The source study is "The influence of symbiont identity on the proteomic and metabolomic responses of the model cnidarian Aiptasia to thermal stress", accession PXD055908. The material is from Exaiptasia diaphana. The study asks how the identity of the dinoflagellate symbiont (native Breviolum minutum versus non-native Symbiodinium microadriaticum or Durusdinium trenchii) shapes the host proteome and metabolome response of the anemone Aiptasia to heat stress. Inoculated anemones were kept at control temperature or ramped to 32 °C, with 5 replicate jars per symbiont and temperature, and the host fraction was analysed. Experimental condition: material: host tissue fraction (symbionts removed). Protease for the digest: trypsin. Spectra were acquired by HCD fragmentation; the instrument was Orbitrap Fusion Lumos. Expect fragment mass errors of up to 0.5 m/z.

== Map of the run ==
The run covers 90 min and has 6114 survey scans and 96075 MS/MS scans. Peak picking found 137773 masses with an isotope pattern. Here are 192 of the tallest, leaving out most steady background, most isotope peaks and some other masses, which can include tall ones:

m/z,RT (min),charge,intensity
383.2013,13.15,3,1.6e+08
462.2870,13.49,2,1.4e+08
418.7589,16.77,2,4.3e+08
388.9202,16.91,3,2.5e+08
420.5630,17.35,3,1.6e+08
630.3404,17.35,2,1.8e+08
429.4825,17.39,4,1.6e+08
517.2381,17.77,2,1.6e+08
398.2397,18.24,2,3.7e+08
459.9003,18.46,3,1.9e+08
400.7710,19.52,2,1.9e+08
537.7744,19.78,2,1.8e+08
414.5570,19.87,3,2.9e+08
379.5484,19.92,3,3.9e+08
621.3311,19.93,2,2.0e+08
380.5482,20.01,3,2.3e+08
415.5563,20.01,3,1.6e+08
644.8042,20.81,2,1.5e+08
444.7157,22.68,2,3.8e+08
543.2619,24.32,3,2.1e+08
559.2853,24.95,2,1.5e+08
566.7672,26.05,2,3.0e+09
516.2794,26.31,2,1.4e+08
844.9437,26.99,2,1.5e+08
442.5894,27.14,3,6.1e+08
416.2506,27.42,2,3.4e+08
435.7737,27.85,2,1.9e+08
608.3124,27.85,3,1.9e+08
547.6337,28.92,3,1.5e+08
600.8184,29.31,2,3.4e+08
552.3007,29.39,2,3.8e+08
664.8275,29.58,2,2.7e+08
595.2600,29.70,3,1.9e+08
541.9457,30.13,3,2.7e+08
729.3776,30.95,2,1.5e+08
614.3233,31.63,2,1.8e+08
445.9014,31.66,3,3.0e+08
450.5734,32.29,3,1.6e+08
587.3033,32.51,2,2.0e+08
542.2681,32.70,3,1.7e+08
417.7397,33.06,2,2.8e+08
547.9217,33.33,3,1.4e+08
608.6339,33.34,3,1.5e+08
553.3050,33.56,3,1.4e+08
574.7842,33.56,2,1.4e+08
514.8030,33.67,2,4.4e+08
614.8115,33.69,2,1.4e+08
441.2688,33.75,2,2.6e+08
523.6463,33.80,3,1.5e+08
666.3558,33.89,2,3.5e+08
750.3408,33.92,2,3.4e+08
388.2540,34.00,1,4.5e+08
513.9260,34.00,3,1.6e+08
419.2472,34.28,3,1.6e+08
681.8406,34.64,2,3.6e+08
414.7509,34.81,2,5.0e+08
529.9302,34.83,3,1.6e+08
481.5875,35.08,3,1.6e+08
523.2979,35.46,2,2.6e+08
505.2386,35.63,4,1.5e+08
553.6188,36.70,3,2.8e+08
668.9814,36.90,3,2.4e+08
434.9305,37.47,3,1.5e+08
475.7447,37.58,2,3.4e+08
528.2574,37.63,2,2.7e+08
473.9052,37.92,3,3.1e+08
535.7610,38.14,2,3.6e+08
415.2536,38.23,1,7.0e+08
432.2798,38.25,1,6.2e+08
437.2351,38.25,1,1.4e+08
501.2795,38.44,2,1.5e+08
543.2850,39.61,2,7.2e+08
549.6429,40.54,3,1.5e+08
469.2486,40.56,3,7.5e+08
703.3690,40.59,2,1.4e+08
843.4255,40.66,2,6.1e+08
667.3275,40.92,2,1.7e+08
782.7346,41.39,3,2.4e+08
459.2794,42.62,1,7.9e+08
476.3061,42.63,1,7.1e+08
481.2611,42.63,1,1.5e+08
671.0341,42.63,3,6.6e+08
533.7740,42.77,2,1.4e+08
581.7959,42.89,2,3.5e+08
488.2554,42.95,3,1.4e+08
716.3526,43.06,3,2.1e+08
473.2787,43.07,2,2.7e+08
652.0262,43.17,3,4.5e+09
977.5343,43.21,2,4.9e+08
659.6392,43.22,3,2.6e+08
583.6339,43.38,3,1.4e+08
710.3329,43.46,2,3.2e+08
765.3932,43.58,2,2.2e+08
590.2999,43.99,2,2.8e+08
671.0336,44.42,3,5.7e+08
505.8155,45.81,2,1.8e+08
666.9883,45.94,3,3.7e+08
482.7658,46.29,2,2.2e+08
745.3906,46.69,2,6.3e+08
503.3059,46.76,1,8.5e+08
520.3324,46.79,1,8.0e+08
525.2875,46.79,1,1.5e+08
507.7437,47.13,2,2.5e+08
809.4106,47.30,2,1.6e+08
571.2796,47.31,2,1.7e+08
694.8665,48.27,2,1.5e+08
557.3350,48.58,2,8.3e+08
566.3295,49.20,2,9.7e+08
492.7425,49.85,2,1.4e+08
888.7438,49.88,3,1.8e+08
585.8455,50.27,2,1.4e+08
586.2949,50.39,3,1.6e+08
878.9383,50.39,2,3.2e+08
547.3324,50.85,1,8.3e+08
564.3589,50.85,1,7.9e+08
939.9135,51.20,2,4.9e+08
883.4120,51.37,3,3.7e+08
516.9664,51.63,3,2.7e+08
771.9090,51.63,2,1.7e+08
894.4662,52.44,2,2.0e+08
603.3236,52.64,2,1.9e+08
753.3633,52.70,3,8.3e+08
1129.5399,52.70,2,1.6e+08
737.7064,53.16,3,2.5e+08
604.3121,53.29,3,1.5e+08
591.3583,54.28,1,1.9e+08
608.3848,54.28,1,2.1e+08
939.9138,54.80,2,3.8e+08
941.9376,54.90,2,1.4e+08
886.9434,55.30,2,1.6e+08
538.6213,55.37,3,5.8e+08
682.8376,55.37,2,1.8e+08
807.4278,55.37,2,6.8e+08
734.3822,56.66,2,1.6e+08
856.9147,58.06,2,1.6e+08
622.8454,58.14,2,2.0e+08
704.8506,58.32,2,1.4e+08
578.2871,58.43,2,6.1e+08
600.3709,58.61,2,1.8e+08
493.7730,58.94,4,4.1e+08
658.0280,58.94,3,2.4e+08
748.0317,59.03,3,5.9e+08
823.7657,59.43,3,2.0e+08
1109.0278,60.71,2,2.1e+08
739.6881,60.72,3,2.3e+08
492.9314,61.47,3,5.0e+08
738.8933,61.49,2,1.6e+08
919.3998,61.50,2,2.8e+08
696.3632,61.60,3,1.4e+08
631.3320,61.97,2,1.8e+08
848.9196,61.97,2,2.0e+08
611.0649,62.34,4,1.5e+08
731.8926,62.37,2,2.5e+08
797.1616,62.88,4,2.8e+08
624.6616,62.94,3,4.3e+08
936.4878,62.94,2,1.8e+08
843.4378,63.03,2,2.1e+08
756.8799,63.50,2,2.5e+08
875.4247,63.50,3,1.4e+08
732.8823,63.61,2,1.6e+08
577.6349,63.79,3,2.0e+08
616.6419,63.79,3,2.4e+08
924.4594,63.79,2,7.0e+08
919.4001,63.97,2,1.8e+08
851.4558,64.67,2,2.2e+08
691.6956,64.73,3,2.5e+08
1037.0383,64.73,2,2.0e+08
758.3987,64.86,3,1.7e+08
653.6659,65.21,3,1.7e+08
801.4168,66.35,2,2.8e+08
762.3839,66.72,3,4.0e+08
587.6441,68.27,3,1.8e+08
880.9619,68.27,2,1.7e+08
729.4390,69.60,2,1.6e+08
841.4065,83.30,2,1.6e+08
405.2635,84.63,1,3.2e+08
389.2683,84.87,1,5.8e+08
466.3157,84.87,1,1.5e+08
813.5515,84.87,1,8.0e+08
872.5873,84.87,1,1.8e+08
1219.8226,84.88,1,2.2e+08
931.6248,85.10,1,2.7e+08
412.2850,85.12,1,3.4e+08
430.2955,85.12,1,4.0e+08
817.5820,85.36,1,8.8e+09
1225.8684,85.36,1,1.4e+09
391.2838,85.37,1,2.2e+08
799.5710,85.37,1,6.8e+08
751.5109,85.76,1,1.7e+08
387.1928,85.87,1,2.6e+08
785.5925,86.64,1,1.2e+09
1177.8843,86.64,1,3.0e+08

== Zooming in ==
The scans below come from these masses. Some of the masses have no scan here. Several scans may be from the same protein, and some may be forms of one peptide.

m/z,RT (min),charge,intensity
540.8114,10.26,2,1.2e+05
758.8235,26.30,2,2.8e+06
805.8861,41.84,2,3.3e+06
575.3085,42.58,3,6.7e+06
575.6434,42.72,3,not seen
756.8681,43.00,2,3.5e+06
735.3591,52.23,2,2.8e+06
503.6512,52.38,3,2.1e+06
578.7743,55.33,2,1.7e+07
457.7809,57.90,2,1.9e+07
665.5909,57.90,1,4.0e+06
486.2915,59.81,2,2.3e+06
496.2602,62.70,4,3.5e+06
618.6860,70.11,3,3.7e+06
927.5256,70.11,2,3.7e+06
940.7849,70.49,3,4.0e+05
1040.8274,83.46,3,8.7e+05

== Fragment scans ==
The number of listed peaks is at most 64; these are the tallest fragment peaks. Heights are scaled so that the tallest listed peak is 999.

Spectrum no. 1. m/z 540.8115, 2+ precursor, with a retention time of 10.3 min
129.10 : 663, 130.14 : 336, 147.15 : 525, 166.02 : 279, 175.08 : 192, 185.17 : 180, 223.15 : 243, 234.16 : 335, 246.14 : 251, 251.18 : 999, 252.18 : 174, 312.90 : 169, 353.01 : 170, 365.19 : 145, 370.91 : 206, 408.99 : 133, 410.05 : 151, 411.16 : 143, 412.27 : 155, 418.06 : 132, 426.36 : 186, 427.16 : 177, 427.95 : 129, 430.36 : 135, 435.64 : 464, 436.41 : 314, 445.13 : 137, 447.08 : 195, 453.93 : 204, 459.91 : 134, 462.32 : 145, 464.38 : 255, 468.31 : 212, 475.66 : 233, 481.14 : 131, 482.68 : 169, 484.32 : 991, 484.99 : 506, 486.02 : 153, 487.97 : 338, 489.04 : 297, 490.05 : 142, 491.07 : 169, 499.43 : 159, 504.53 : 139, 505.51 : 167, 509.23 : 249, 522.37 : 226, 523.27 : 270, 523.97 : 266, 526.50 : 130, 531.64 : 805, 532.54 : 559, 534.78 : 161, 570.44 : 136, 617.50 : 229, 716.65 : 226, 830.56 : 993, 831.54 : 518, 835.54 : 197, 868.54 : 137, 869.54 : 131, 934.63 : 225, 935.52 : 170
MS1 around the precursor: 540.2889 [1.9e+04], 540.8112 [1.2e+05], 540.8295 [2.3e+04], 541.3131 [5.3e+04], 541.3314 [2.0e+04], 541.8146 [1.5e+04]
Interpreted peaks: [(147.15, "y_1"), (246.14, "y_2"), (617.50, "y_5"), (716.65, "y_6"), (830.56, "y_7"), (484.32, "y_8++"), (251.18, "b_2"), (365.19, "b_3"), (464.38, "b_4"), (835.54, "b_7"), (934.63, "b_8"), (129.10, "y_1-H2O"), (223.15, "a_2"), (531.64, "prec-H2O++"), (831.54, "y_7 iso1"), (935.52, "b_8 iso1")]
Best hit: LHNVKNEVK (99%)
Protein: ATP synthase subunit b (A0A913XGQ0)

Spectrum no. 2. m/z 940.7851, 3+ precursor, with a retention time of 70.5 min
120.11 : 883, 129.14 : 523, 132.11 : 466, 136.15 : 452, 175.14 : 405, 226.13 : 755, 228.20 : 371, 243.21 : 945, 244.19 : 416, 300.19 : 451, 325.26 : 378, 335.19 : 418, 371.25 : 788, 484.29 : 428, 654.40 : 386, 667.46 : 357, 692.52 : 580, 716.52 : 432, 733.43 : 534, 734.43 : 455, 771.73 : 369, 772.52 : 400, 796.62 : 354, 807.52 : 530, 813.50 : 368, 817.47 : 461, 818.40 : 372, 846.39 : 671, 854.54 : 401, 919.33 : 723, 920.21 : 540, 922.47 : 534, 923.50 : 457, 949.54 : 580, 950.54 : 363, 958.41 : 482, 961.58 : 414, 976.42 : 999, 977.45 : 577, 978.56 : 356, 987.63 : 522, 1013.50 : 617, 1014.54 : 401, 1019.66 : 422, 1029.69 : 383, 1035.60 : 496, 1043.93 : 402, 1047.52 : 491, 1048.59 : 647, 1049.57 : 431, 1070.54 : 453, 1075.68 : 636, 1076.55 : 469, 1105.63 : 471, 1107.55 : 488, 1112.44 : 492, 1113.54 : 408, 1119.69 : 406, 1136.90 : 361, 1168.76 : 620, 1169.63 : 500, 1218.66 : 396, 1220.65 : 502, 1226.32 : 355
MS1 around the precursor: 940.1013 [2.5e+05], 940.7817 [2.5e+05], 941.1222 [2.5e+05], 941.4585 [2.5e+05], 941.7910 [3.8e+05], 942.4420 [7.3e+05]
Interpreted peaks: [(175.14, "y_1"), (335.19, "y_2"), (692.52, "y_5"), (807.52, "y_6"), (922.47, "y_7"), (1035.60, "y_8"), (1075.68, "y_18++"), (1168.76, "y_20++"), (243.21, "b_2"), (371.25, "b_3"), (484.29, "b_4"), (949.54, "b_17++")]
Best hit: NQQIDALNNAIANEM(+15.99)KLDDMLLC(+57.02)R via the M+1 peak (35%); or NQQIDALNNAIAN(+0.98)EM(+15.99)KLDDMLLC(+57.02)R (30%); or NQQIDALN(+0.98)NAIANEM(+15.99)KLDDMLLC(+57.02)R (15%); or NQQIDALNN(+0.98)AIANEM(+15.99)KLDDMLLC(+57.02)R (5%)
Protein: ATP synthase subunit b (A0A913XGQ0)

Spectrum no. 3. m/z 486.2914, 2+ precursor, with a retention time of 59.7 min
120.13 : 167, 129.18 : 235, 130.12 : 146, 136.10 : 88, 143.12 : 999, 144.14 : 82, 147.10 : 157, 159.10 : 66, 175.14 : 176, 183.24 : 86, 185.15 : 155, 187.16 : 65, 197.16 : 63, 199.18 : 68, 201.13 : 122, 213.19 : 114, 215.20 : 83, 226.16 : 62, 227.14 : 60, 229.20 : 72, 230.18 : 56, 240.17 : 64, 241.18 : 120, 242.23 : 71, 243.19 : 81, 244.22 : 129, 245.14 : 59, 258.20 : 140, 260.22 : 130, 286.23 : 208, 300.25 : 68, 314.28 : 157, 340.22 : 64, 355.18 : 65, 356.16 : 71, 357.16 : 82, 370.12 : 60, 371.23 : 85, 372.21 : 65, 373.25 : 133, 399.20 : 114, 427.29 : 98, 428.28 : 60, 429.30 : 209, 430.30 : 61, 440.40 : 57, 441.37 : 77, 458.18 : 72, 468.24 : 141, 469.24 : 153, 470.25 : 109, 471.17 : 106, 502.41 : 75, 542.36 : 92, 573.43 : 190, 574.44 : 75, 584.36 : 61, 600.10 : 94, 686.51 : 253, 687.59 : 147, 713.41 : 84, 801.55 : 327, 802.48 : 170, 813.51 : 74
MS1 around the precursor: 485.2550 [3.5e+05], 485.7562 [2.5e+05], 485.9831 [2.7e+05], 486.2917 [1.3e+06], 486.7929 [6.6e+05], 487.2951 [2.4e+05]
Interpreted peaks: [(147.10, "y_1"), (260.22, "y_2"), (373.25, "y_3"), (502.41, "y_4"), (573.43, "y_5"), (686.51, "y_6"), (801.55, "y_7"), (286.23, "b_2"), (399.20, "b_3"), (129.18, "y_1-H2O"), (143.12, "a_1"), (258.20, "a_2"), (371.23, "a_3"), (574.44, "y_5 iso1"), (687.59, "y_6 iso1"), (802.48, "y_7 iso1")]
Best hit: (+57.02)-IDIAEILK (75%)
Protein: ATP synthase subunit b (A0A913XGQ0), if the peptide is right

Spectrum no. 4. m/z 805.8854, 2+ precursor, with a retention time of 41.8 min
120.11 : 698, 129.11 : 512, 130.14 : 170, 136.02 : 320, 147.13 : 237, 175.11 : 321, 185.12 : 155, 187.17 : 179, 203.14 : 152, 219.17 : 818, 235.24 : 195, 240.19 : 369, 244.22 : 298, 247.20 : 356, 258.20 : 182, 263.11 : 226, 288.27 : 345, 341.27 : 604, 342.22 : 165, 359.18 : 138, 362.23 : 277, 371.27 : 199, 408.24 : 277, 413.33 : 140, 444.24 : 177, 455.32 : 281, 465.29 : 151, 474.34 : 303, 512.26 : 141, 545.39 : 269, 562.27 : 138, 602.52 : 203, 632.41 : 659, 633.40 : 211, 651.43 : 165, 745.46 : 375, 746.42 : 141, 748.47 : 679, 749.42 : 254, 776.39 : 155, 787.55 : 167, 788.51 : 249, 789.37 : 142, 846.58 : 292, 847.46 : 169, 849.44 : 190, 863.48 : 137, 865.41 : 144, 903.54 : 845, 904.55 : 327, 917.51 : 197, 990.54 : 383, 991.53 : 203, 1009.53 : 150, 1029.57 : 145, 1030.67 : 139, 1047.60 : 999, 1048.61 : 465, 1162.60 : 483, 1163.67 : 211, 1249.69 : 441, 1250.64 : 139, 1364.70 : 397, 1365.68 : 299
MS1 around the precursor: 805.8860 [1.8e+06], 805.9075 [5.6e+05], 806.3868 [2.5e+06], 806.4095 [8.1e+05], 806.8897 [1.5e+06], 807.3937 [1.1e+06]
Interpreted peaks: [(175.11, "y_1"), (288.27, "y_2"), (474.34, "y_4"), (545.39, "y_5"), (632.41, "y_6"), (745.46, "y_7"), (846.58, "y_8"), (903.54, "y_9"), (990.54, "y_10"), (1047.60, "y_11"), (1162.60, "y_12"), (1249.69, "y_13"), (1364.70, "y_14"), (247.20, "b_2"), (362.23, "b_3"), (1029.57, "y_11-H2O"), (219.17, "a_2"), (120.11, "imm F"), (633.40, "y_6 iso1"), (746.42, "y_7 iso1"), (847.46, "y_8 iso1"), (904.55, "y_9 iso1"), (991.53, "y_10 iso1"), (1048.61, "y_11 iso1"), (1163.67, "y_12 iso1"), (1250.64, "y_13 iso1"), (1365.68, "y_14 iso1")]
Best hit: VFDSDGSGTISAGELR (99%)
Protein: EF-hand domain-containing protein (A0A913YBG7)

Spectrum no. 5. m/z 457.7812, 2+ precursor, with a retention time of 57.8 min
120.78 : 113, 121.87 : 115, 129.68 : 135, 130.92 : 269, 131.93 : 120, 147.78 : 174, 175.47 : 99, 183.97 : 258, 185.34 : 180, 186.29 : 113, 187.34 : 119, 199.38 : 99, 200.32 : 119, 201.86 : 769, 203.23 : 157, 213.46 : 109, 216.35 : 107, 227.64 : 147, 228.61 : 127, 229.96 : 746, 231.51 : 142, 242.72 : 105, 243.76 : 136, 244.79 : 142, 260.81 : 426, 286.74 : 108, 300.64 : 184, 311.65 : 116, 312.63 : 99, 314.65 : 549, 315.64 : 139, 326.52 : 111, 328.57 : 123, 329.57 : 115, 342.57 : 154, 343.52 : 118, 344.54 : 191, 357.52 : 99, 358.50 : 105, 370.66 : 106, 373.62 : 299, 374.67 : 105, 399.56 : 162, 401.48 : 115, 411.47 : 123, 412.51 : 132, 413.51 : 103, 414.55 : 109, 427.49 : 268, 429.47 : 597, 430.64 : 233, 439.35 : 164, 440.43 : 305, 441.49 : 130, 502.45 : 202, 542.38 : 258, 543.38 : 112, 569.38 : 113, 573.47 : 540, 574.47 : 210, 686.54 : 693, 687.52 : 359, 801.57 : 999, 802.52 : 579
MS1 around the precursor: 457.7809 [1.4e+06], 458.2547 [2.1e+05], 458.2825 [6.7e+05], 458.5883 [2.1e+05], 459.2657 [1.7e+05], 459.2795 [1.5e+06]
Interpreted peaks: [(502.45, "y_4"), (573.47, "y_5"), (686.54, "y_6"), (801.57, "y_7"), (401.48, "y_7++"), (542.38, "b_5"), (543.38, "b_5 iso1"), (574.47, "y_5 iso1"), (687.52, "y_6 iso1"), (802.52, "y_7 iso1")]
Best hit: IDIAEILK (85%)
Protein: ATP synthase subunit b (A0A913XGQ0)

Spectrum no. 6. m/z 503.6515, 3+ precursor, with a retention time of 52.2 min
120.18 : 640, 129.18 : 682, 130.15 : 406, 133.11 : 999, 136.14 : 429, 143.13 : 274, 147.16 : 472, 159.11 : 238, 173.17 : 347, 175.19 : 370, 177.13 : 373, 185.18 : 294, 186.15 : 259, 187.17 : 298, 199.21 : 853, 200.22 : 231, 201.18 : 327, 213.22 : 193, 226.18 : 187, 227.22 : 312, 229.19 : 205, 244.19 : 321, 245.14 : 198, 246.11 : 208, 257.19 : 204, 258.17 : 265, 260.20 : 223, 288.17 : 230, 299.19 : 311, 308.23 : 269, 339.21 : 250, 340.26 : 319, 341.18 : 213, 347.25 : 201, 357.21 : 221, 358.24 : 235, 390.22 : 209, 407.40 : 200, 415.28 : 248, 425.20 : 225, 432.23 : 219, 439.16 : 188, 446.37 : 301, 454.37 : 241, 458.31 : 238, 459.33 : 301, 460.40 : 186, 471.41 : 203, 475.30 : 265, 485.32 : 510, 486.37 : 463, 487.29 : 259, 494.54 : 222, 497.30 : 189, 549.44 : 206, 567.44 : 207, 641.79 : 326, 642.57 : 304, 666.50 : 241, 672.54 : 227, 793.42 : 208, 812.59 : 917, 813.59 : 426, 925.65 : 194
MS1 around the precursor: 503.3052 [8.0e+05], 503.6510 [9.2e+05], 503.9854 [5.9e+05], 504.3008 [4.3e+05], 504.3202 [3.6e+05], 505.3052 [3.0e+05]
Interpreted peaks: [(147.16, "y_1"), (246.11, "y_2"), (358.24, "y_6++"), (812.59, "y_7"), (925.65, "y_8"), (549.44, "y_10++"), (641.79, "y_12++"), (227.22, "b_2"), (129.18, "y_1-H2O"), (229.19, "y_2-NH3"), (340.26, "b_7-H2O++"), (199.21, "a_2"), (454.37, "b_9++ or y_8-H2O++"), (813.59, "y_7 iso1")]
Best hit: LLGQATIPLKDLVK (99%)
Protein: C2 domain-containing protein (A0A913YG44)

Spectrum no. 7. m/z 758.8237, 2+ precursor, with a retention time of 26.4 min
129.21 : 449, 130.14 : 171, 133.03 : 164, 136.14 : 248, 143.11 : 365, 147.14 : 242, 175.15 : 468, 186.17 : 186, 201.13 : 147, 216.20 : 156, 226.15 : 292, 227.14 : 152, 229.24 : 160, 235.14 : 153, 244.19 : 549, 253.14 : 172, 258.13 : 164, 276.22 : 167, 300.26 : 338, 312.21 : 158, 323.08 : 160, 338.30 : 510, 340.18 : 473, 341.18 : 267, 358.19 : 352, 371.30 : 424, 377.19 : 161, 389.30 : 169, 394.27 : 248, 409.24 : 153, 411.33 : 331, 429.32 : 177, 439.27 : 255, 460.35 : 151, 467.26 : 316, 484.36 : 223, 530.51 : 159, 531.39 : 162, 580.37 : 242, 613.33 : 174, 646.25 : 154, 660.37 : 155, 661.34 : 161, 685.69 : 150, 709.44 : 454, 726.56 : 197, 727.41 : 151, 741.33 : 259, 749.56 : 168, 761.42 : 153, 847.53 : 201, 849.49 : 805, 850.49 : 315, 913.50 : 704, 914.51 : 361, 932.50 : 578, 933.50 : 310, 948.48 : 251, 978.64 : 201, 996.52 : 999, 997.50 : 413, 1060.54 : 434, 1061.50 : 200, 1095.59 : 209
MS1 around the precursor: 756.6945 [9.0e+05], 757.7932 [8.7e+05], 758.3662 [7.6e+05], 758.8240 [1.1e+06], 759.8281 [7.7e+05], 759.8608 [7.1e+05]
Interpreted peaks: [(175.15, "y_1"), (338.30, "y_2"), (467.26, "y_3"), (580.37, "y_4"), (709.44, "y_5"), (913.50, "y_7"), (1060.54, "y_8"), (244.19, "b_2"), (358.19, "b_3"), (661.34, "b_6"), (226.15, "b_2-H2O"), (340.18, "b_3-H2O"), (439.27, "b_4-H2O"), (216.20, "a_2"), (429.32, "a_4"), (136.14, "imm Y"), (914.51, "y_7 iso1"), (1061.50, "y_8 iso1")]
Best hit: ENNVM(+15.99)GM(+15.99)ELEYR (99%)
Protein: ATP synthase subunit b (A0A913XGQ0)

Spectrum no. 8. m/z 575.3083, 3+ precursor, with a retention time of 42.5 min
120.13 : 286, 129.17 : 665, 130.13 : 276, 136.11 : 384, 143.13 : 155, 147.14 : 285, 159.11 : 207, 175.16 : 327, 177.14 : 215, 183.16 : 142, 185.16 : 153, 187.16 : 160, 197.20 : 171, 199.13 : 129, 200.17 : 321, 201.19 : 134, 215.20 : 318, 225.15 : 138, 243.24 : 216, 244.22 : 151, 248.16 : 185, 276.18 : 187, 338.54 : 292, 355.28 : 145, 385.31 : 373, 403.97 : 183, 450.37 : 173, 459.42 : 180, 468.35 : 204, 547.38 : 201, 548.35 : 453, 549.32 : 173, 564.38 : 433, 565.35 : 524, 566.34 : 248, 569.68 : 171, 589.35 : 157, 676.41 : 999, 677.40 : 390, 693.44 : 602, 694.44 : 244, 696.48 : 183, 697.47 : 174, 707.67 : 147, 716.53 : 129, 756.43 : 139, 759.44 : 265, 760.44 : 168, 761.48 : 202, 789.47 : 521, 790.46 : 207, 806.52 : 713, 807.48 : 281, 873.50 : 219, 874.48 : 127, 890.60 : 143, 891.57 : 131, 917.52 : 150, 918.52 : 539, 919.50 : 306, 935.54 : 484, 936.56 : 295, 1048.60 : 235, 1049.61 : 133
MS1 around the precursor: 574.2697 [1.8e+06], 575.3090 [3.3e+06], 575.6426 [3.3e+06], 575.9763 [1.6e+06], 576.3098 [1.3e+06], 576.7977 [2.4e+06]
Interpreted peaks: [(175.16, "y_1"), (450.37, "y_3"), (564.38, "y_4"), (693.44, "y_5"), (806.52, "y_6"), (403.97, "y_6++"), (935.54, "y_7"), (468.35, "y_7++"), (1048.60, "y_8"), (385.31, "b_3"), (548.35, "b_4"), (676.41, "b_5"), (789.47, "b_6"), (918.52, "b_7"), (547.38, "y_4-NH3"), (917.52, "y_7-H2O"), (129.17, "a_1"), (569.68, "prec-H2O+++"), (120.13, "imm F"), (136.11, "imm Y"), (549.32, "b_4 iso1"), (677.40, "b_5 iso1"), (694.44, "y_5 iso1"), (790.46, "b_6 iso1"), (807.48, "y_6 iso1"), (919.50, "b_7 iso1"), (936.56, "y_7 iso1"), (1049.61, "y_8 iso1")]
Best hit: RLDYQLELENFKR (99%)
Protein: ATP synthase subunit b (A0A913XGQ0)

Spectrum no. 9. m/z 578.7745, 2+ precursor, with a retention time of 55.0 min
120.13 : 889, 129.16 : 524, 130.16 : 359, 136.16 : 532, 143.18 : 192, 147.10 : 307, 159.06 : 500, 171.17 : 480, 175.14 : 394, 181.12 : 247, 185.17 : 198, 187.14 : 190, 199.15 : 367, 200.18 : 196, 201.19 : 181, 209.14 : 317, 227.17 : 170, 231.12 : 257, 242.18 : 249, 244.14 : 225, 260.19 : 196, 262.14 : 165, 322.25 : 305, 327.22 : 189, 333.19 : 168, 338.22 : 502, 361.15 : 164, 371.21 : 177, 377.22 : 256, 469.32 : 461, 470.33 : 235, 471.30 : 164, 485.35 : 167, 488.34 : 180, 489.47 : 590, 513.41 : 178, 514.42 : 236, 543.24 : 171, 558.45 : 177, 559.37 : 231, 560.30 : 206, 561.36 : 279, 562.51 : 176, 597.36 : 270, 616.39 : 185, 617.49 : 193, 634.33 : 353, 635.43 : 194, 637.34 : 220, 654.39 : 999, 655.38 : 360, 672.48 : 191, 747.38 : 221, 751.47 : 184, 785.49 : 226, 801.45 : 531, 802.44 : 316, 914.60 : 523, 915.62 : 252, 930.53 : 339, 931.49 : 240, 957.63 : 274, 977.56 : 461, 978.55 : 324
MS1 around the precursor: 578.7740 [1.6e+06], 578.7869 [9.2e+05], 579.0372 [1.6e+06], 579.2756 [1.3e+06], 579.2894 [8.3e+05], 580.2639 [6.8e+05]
Interpreted peaks: [(175.14, "y_1"), (322.25, "y_2"), (469.32, "y_3"), (597.36, "y_4"), (654.39, "y_5"), (801.45, "y_6"), (930.53, "y_7"), (514.42, "y_8++"), (227.17, "b_2"), (637.34, "y_5-NH3"), (209.14, "b_2-H2O"), (338.22, "b_3-H2O"), (199.15, "a_2"), (120.13, "imm F"), (655.38, "y_5 iso1"), (802.44, "y_6 iso1"), (931.49, "y_7 iso1")]
Best hit: EPEFGQFFR (99%)
Protein: ATP synthase subunit b (A0A913XGQ0)

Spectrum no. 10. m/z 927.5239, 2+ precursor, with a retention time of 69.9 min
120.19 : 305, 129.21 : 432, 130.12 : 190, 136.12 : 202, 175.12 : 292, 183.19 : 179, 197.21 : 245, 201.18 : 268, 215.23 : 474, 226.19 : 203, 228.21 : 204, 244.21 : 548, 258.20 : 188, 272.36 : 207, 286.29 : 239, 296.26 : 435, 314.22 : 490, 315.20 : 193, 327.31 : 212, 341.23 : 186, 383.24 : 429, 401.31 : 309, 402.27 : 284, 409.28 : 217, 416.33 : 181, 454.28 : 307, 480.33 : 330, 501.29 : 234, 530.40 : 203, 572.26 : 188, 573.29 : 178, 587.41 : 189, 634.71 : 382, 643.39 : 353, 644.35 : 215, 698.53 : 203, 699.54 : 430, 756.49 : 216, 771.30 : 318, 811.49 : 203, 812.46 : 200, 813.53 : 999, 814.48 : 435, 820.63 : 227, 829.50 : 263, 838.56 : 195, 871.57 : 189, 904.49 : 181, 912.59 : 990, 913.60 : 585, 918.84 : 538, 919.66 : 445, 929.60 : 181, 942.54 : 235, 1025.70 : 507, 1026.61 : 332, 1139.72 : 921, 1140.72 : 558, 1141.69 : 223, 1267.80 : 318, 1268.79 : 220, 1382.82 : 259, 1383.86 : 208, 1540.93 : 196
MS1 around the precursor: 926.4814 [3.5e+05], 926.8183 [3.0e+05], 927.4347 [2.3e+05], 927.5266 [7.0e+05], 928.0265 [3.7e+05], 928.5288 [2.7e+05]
Interpreted peaks: [(175.12, "y_1"), (416.33, "y_4"), (530.40, "y_5"), (643.39, "y_6"), (756.49, "y_7"), (813.53, "y_8"), (912.59, "y_9"), (1025.70, "y_10"), (1139.72, "y_11"), (1267.80, "y_12"), (634.71, "y_12++"), (1382.82, "y_13"), (1540.93, "y_15"), (771.30, "y_15++"), (820.63, "y_16++"), (215.23, "b_2"), (314.22, "b_3"), (401.31, "b_4"), (587.41, "b_6"), (829.50, "b_8"), (942.54, "b_9"), (228.21, "y_2-H2O"), (341.23, "y_3-H2O"), (197.21, "b_2-H2O"), (296.26, "b_3-H2O"), (383.24, "b_4-H2O"), (454.28, "b_5-H2O"), (286.29, "a_3"), (811.49, "b_8-H2O or y_16-H2O++"), (918.84, "prec-H2O++"), (814.48, "y_8 iso1"), (913.60, "y_9 iso1"), (1026.61, "y_10 iso1"), (1140.72, "y_11 iso1"), (1268.79, "y_12 iso1"), (1383.86, "y_13 iso1")]
Best hit: (+42.01)-ATVSADKNIVGLLNGLAR (99%)
Protein: COMM domain-containing protein 1 (A0A913XKG5)

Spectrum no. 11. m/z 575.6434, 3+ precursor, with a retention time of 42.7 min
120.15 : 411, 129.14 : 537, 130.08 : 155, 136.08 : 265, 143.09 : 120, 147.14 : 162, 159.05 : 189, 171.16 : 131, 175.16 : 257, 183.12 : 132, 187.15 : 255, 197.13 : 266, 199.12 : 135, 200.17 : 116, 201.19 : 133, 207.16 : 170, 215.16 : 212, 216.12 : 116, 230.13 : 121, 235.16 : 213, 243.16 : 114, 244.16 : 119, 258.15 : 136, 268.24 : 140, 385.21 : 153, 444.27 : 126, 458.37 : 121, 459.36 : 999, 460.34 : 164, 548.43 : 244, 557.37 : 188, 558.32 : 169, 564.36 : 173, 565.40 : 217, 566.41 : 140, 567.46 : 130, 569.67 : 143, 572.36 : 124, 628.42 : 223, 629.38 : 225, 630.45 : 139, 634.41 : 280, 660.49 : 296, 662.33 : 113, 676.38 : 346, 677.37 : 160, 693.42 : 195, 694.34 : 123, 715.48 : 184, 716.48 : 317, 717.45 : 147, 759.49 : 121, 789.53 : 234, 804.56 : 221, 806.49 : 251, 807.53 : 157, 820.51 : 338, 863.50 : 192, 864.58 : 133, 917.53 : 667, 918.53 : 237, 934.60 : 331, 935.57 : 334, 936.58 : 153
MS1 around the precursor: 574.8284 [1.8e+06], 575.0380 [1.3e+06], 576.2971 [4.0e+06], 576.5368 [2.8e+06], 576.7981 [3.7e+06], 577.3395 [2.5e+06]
Interpreted peaks: [(175.16, "y_1"), (564.36, "y_4"), (693.42, "y_5"), (806.49, "y_6"), (935.57, "y_7"), (385.21, "b_3"), (548.43, "b_4"), (676.38, "b_5"), (789.53, "b_6"), (129.14, "a_1"), (459.36, "y_7-H2O++ or b_7++"), (569.67, "prec-H2O+++"), (120.15, "imm F"), (136.08, "imm Y"), (677.37, "b_5 iso1"), (807.53, "y_6 iso1"), (936.58, "y_7 iso1")]
Best hit: RLDYQLELENFKR via the M+1 peak (99%)
Protein: ATP synthase subunit b (A0A913XGQ0)

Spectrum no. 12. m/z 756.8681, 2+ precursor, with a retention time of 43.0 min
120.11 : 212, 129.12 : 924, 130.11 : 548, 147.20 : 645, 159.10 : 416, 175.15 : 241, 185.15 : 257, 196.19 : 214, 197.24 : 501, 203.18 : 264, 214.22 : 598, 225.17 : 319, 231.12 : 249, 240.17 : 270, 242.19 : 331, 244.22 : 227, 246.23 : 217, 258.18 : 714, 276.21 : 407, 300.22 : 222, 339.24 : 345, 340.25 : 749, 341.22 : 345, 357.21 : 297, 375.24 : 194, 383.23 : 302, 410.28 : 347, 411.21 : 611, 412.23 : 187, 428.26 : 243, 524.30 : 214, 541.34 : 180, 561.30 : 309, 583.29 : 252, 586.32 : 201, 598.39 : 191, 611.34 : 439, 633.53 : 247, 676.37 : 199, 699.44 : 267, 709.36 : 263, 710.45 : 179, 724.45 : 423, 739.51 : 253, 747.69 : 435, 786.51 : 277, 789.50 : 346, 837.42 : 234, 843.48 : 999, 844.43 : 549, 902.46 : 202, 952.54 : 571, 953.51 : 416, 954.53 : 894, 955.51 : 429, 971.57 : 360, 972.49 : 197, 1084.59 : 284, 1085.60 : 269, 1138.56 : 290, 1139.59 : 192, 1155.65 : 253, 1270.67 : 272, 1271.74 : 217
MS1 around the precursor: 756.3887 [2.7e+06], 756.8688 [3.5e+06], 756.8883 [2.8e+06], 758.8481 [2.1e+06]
Interpreted peaks: [(147.20, "y_1"), (276.21, "y_2"), (375.24, "y_3"), (561.30, "y_4"), (676.37, "y_5"), (789.50, "y_6"), (902.46, "y_7"), (231.12, "b_2"), (611.34, "b_5"), (724.45, "b_6"), (837.42, "b_7"), (952.54, "b_8"), (1138.56, "b_9"), (129.12, "y_1-H2O"), (357.21, "y_3-H2O"), (203.18, "a_2"), (583.29, "a_5"), (747.69, "prec-H2O++"), (159.10, "imm W"), (953.51, "b_8 iso1"), (1139.59, "b_9 iso1")]
Best hit: TEQDHIIDWVEK (99%)
Protein: ATP synthase subunit b (A0A913XGQ0)

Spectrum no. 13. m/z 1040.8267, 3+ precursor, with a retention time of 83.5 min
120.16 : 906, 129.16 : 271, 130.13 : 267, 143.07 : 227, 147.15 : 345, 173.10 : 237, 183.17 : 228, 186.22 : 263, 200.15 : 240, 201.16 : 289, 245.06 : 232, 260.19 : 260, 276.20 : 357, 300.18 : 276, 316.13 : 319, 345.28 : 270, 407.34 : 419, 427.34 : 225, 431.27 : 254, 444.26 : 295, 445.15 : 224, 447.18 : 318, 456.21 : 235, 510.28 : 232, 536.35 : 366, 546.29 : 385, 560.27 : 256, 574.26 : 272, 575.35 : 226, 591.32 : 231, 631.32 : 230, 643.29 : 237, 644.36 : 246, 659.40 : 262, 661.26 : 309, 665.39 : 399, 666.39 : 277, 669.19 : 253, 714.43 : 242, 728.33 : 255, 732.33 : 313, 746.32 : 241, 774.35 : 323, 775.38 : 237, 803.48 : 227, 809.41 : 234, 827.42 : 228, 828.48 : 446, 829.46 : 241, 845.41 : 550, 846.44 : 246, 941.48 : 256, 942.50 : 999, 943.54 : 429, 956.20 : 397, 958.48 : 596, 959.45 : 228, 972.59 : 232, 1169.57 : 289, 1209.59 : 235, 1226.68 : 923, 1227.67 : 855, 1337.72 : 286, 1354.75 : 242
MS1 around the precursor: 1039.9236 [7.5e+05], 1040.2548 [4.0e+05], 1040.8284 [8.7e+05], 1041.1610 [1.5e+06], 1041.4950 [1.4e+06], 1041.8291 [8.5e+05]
Interpreted peaks: [(147.15, "y_1"), (260.19, "y_2"), (407.34, "y_3"), (536.35, "y_4"), (665.39, "y_5"), (828.48, "y_6"), (942.50, "y_7"), (1169.57, "y_9"), (1226.68, "y_10"), (1354.75, "y_11"), (201.16, "b_2"), (316.13, "b_3"), (431.27, "b_4"), (560.27, "b_5"), (659.40, "b_6"), (774.35, "b_7"), (845.41, "b_8"), (958.48, "b_9"), (129.16, "y_1-H2O"), (1209.59, "y_10-NH3"), (1337.72, "y_11-NH3"), (183.17, "b_2-H2O"), (827.42, "b_8-H2O"), (173.10, "a_2"), (631.32, "a_6"), (746.32, "a_7"), (120.16, "imm F"), (829.46, "y_6 iso1"), (846.44, "b_8 iso1"), (943.54, "y_7 iso1"), (959.45, "b_9 iso1"), (1227.67, "y_10 iso1")]
Best hit: LSDDEVDALFQSIDFAQGQVNYEEFIK (99%)
Protein: EF-hand domain-containing protein (A0A913YBG7)

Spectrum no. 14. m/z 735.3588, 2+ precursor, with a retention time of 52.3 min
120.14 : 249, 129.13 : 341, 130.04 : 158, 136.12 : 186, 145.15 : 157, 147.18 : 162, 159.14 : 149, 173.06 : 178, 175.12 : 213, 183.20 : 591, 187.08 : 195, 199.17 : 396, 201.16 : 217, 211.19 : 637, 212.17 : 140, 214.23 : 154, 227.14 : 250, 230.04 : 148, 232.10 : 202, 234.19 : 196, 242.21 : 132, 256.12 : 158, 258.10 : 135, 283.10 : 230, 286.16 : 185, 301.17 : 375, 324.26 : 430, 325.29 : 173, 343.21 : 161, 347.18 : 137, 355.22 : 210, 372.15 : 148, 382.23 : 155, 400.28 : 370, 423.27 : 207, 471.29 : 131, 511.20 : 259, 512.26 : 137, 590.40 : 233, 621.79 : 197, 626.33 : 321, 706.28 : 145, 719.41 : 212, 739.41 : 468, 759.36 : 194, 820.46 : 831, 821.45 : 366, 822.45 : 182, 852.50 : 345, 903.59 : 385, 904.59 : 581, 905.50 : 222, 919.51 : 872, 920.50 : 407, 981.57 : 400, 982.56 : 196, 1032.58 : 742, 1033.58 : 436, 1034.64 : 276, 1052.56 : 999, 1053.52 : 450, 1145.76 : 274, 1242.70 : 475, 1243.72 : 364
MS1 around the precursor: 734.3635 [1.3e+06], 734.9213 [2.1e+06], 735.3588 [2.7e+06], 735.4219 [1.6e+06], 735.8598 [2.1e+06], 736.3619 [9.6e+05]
Interpreted peaks: [(147.18, "y_1"), (234.19, "y_2"), (511.20, "y_4"), (626.33, "y_5"), (739.41, "y_6"), (852.50, "y_7"), (981.57, "y_8"), (1052.56, "y_9"), (145.15, "b_2"), (232.10, "b_3"), (129.13, "y_1-H2O"), (214.23, "b_3-H2O"), (301.17, "b_4-H2O"), (400.28, "b_5-H2O"), (471.29, "b_6-H2O"), (136.12, "imm Y"), (982.56, "y_8 iso1"), (1053.52, "y_9 iso1")]
Best hit: SGSSVAELLDNYSK (99%)
Protein: ATP synthase subunit b (A0A913XGQ0)

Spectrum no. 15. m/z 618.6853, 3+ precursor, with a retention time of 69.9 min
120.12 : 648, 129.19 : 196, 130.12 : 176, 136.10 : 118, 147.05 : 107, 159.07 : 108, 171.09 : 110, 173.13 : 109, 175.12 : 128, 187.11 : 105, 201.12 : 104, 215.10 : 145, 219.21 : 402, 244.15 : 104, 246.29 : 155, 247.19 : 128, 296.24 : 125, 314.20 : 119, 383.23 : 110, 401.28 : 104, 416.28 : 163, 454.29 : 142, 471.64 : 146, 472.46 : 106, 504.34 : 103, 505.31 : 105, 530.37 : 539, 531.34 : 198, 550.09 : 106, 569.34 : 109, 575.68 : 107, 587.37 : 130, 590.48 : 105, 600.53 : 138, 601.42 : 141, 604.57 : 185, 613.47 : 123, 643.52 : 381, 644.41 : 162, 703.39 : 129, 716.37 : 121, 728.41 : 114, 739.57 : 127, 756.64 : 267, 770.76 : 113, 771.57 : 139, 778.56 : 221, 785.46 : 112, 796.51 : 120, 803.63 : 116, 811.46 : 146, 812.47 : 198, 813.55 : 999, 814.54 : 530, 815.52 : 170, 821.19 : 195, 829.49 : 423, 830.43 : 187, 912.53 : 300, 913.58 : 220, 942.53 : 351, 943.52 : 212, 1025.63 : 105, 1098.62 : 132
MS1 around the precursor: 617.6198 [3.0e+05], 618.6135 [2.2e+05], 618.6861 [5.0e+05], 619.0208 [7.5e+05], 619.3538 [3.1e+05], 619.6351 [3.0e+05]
Same neutral mass as scan 10, in a different charge state and at about the same time. Shared peaks include scan 10's y_1, y_4, y_5, y_6, y_7, y_8, y_9 and y_10.
Interpreted peaks: [(175.12, "y_1"), (246.29, "y_2"), (416.28, "y_4"), (530.37, "y_5"), (643.52, "y_6"), (756.64, "y_7"), (813.55, "y_8"), (912.53, "y_9"), (1025.63, "y_10"), (215.10, "b_2"), (314.20, "b_3"), (401.28, "b_4"), (587.37, "b_6"), (829.49, "b_8"), (942.53, "b_9"), (1098.62, "b_11"), (550.09, "b_11++"), (296.24, "b_3-H2O"), (383.23, "b_4-H2O"), (454.29, "b_5-H2O"), (569.34, "b_6-H2O"), (811.46, "b_8-H2O"), (812.47, "b_8-NH3"), (187.11, "a_2"), (739.57, "b_15-H2O++ or y_7-NH3"), (531.34, "y_5 iso1"), (644.41, "y_6 iso1"), (814.54, "y_8 iso1"), (830.43, "b_8 iso1"), (913.58, "y_9 iso1"), (943.52, "b_9 iso1")]
Best hit: (+42.01)-ATVSADKNIVGLLNGLAR (99%)
Protein: COMM domain-containing protein 1 (A0A913XKG5)

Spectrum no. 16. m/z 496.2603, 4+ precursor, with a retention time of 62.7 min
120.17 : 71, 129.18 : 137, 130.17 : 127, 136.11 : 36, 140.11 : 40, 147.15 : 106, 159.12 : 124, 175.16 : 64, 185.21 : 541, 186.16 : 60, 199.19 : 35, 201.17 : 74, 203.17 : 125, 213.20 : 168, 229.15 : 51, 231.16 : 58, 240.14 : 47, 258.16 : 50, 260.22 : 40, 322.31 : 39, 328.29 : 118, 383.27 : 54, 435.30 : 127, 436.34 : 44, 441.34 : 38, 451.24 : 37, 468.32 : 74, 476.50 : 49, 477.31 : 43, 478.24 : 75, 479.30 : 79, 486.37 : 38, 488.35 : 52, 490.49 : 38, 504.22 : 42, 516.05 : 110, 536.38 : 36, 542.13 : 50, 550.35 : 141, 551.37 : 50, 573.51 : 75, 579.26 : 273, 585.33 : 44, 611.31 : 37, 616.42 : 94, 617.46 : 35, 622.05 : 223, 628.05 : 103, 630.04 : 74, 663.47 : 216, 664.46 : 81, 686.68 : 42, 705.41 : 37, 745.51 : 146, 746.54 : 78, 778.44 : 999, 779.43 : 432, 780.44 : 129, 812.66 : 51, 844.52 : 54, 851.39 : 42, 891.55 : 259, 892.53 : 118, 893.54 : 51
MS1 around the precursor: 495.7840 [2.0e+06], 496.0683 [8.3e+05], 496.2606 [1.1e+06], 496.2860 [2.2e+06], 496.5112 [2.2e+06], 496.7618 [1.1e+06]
Compared with scan 12, this peptide measures about 469.29 Da heavier. The peaks in common include scan 12's b_2, b_5 and y_1. Moved by the same mass: that scan's y_2 to 745.51 (y_6 here), y_3 to 844.52 (y_7 here).
Interpreted peaks: [(147.15, "y_1"), (260.22, "y_2"), (488.35, "y_4"), (616.42, "y_5"), (745.51, "y_6"), (844.52, "y_7"), (516.05, "y_8++"), (573.51, "y_9++"), (630.04, "y_10++"), (628.05, "y_15+++"), (231.16, "b_2"), (611.31, "b_5"), (129.18, "y_1-H2O"), (213.20, "b_2-H2O"), (203.17, "a_2"), (159.12, "imm W"), (617.46, "y_5 iso1"), (746.54, "y_6 iso1")]
Best hit: TEQDHIIDWVEKEVIK (99%)
Protein: ATP synthase subunit b (A0A913XGQ0)

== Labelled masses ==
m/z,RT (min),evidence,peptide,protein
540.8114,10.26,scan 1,LHNVKNEVK,ATP synthase subunit b (A0A913XGQ0)
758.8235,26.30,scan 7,ENNVM(+15.99)GM(+15.99)ELEYR,ATP synthase subunit b (A0A913XGQ0)
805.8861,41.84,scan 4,VFDSDGSGTISAGELR,EF-hand domain-containing protein (A0A913YBG7)
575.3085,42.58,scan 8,RLDYQLELENFKR,ATP synthase subunit b (A0A913XGQ0)
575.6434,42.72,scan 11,RLDYQLELENFKR via the M+1 peak,ATP synthase subunit b (A0A913XGQ0)
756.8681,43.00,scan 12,TEQDHIIDWVEK,ATP synthase subunit b (A0A913XGQ0)
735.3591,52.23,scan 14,SGSSVAELLDNYSK,ATP synthase subunit b (A0A913XGQ0)
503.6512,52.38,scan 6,LLGQATIPLKDLVK,C2 domain-containing protein (A0A913YG44)
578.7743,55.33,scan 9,EPEFGQFFR,ATP synthase subunit b (A0A913XGQ0)
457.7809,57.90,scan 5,IDIAEILK,ATP synthase subunit b (A0A913XGQ0)
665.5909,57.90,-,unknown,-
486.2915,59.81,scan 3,(+57.02)-IDIAEILK (uncertain),"ATP synthase subunit b (A0A913XGQ0), if the peptide is right"
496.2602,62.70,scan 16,TEQDHIIDWVEKEVIK,ATP synthase subunit b (A0A913XGQ0)
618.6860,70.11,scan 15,(+42.01)-ATVSADKNIVGLLNGLAR,COMM domain-containing protein 1 (A0A913XKG5)
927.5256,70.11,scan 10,(+42.01)-ATVSADKNIVGLLNGLAR,COMM domain-containing protein 1 (A0A913XKG5)
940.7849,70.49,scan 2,NQQIDALNNAIANEM(+15.99)KLDDMLLC(+57.02)R via the M+1 peak (modification uncertain),ATP synthase subunit b (A0A913XGQ0)
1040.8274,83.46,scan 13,LSDDEVDALFQSIDFAQGQVNYEEFIK,EF-hand domain-containing protein (A0A913YBG7)

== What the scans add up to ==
- Scans 1, 2, 5, 7, 8, 9, 11, 12, 14 and 16: 9 peptides of ATP synthase subunit b (A0A913XGQ0). These scans cover residues 41-49, 104-117, 128-171, 174-182, 184-196 and 198-213 of its 236 residues. Scan 3 may belong here too.
- Scans 4 and 13: 2 peptides of EF-hand domain-containing protein (A0A913YBG7). These scans cover residues 94-109 and 119-145 of its 150 residues.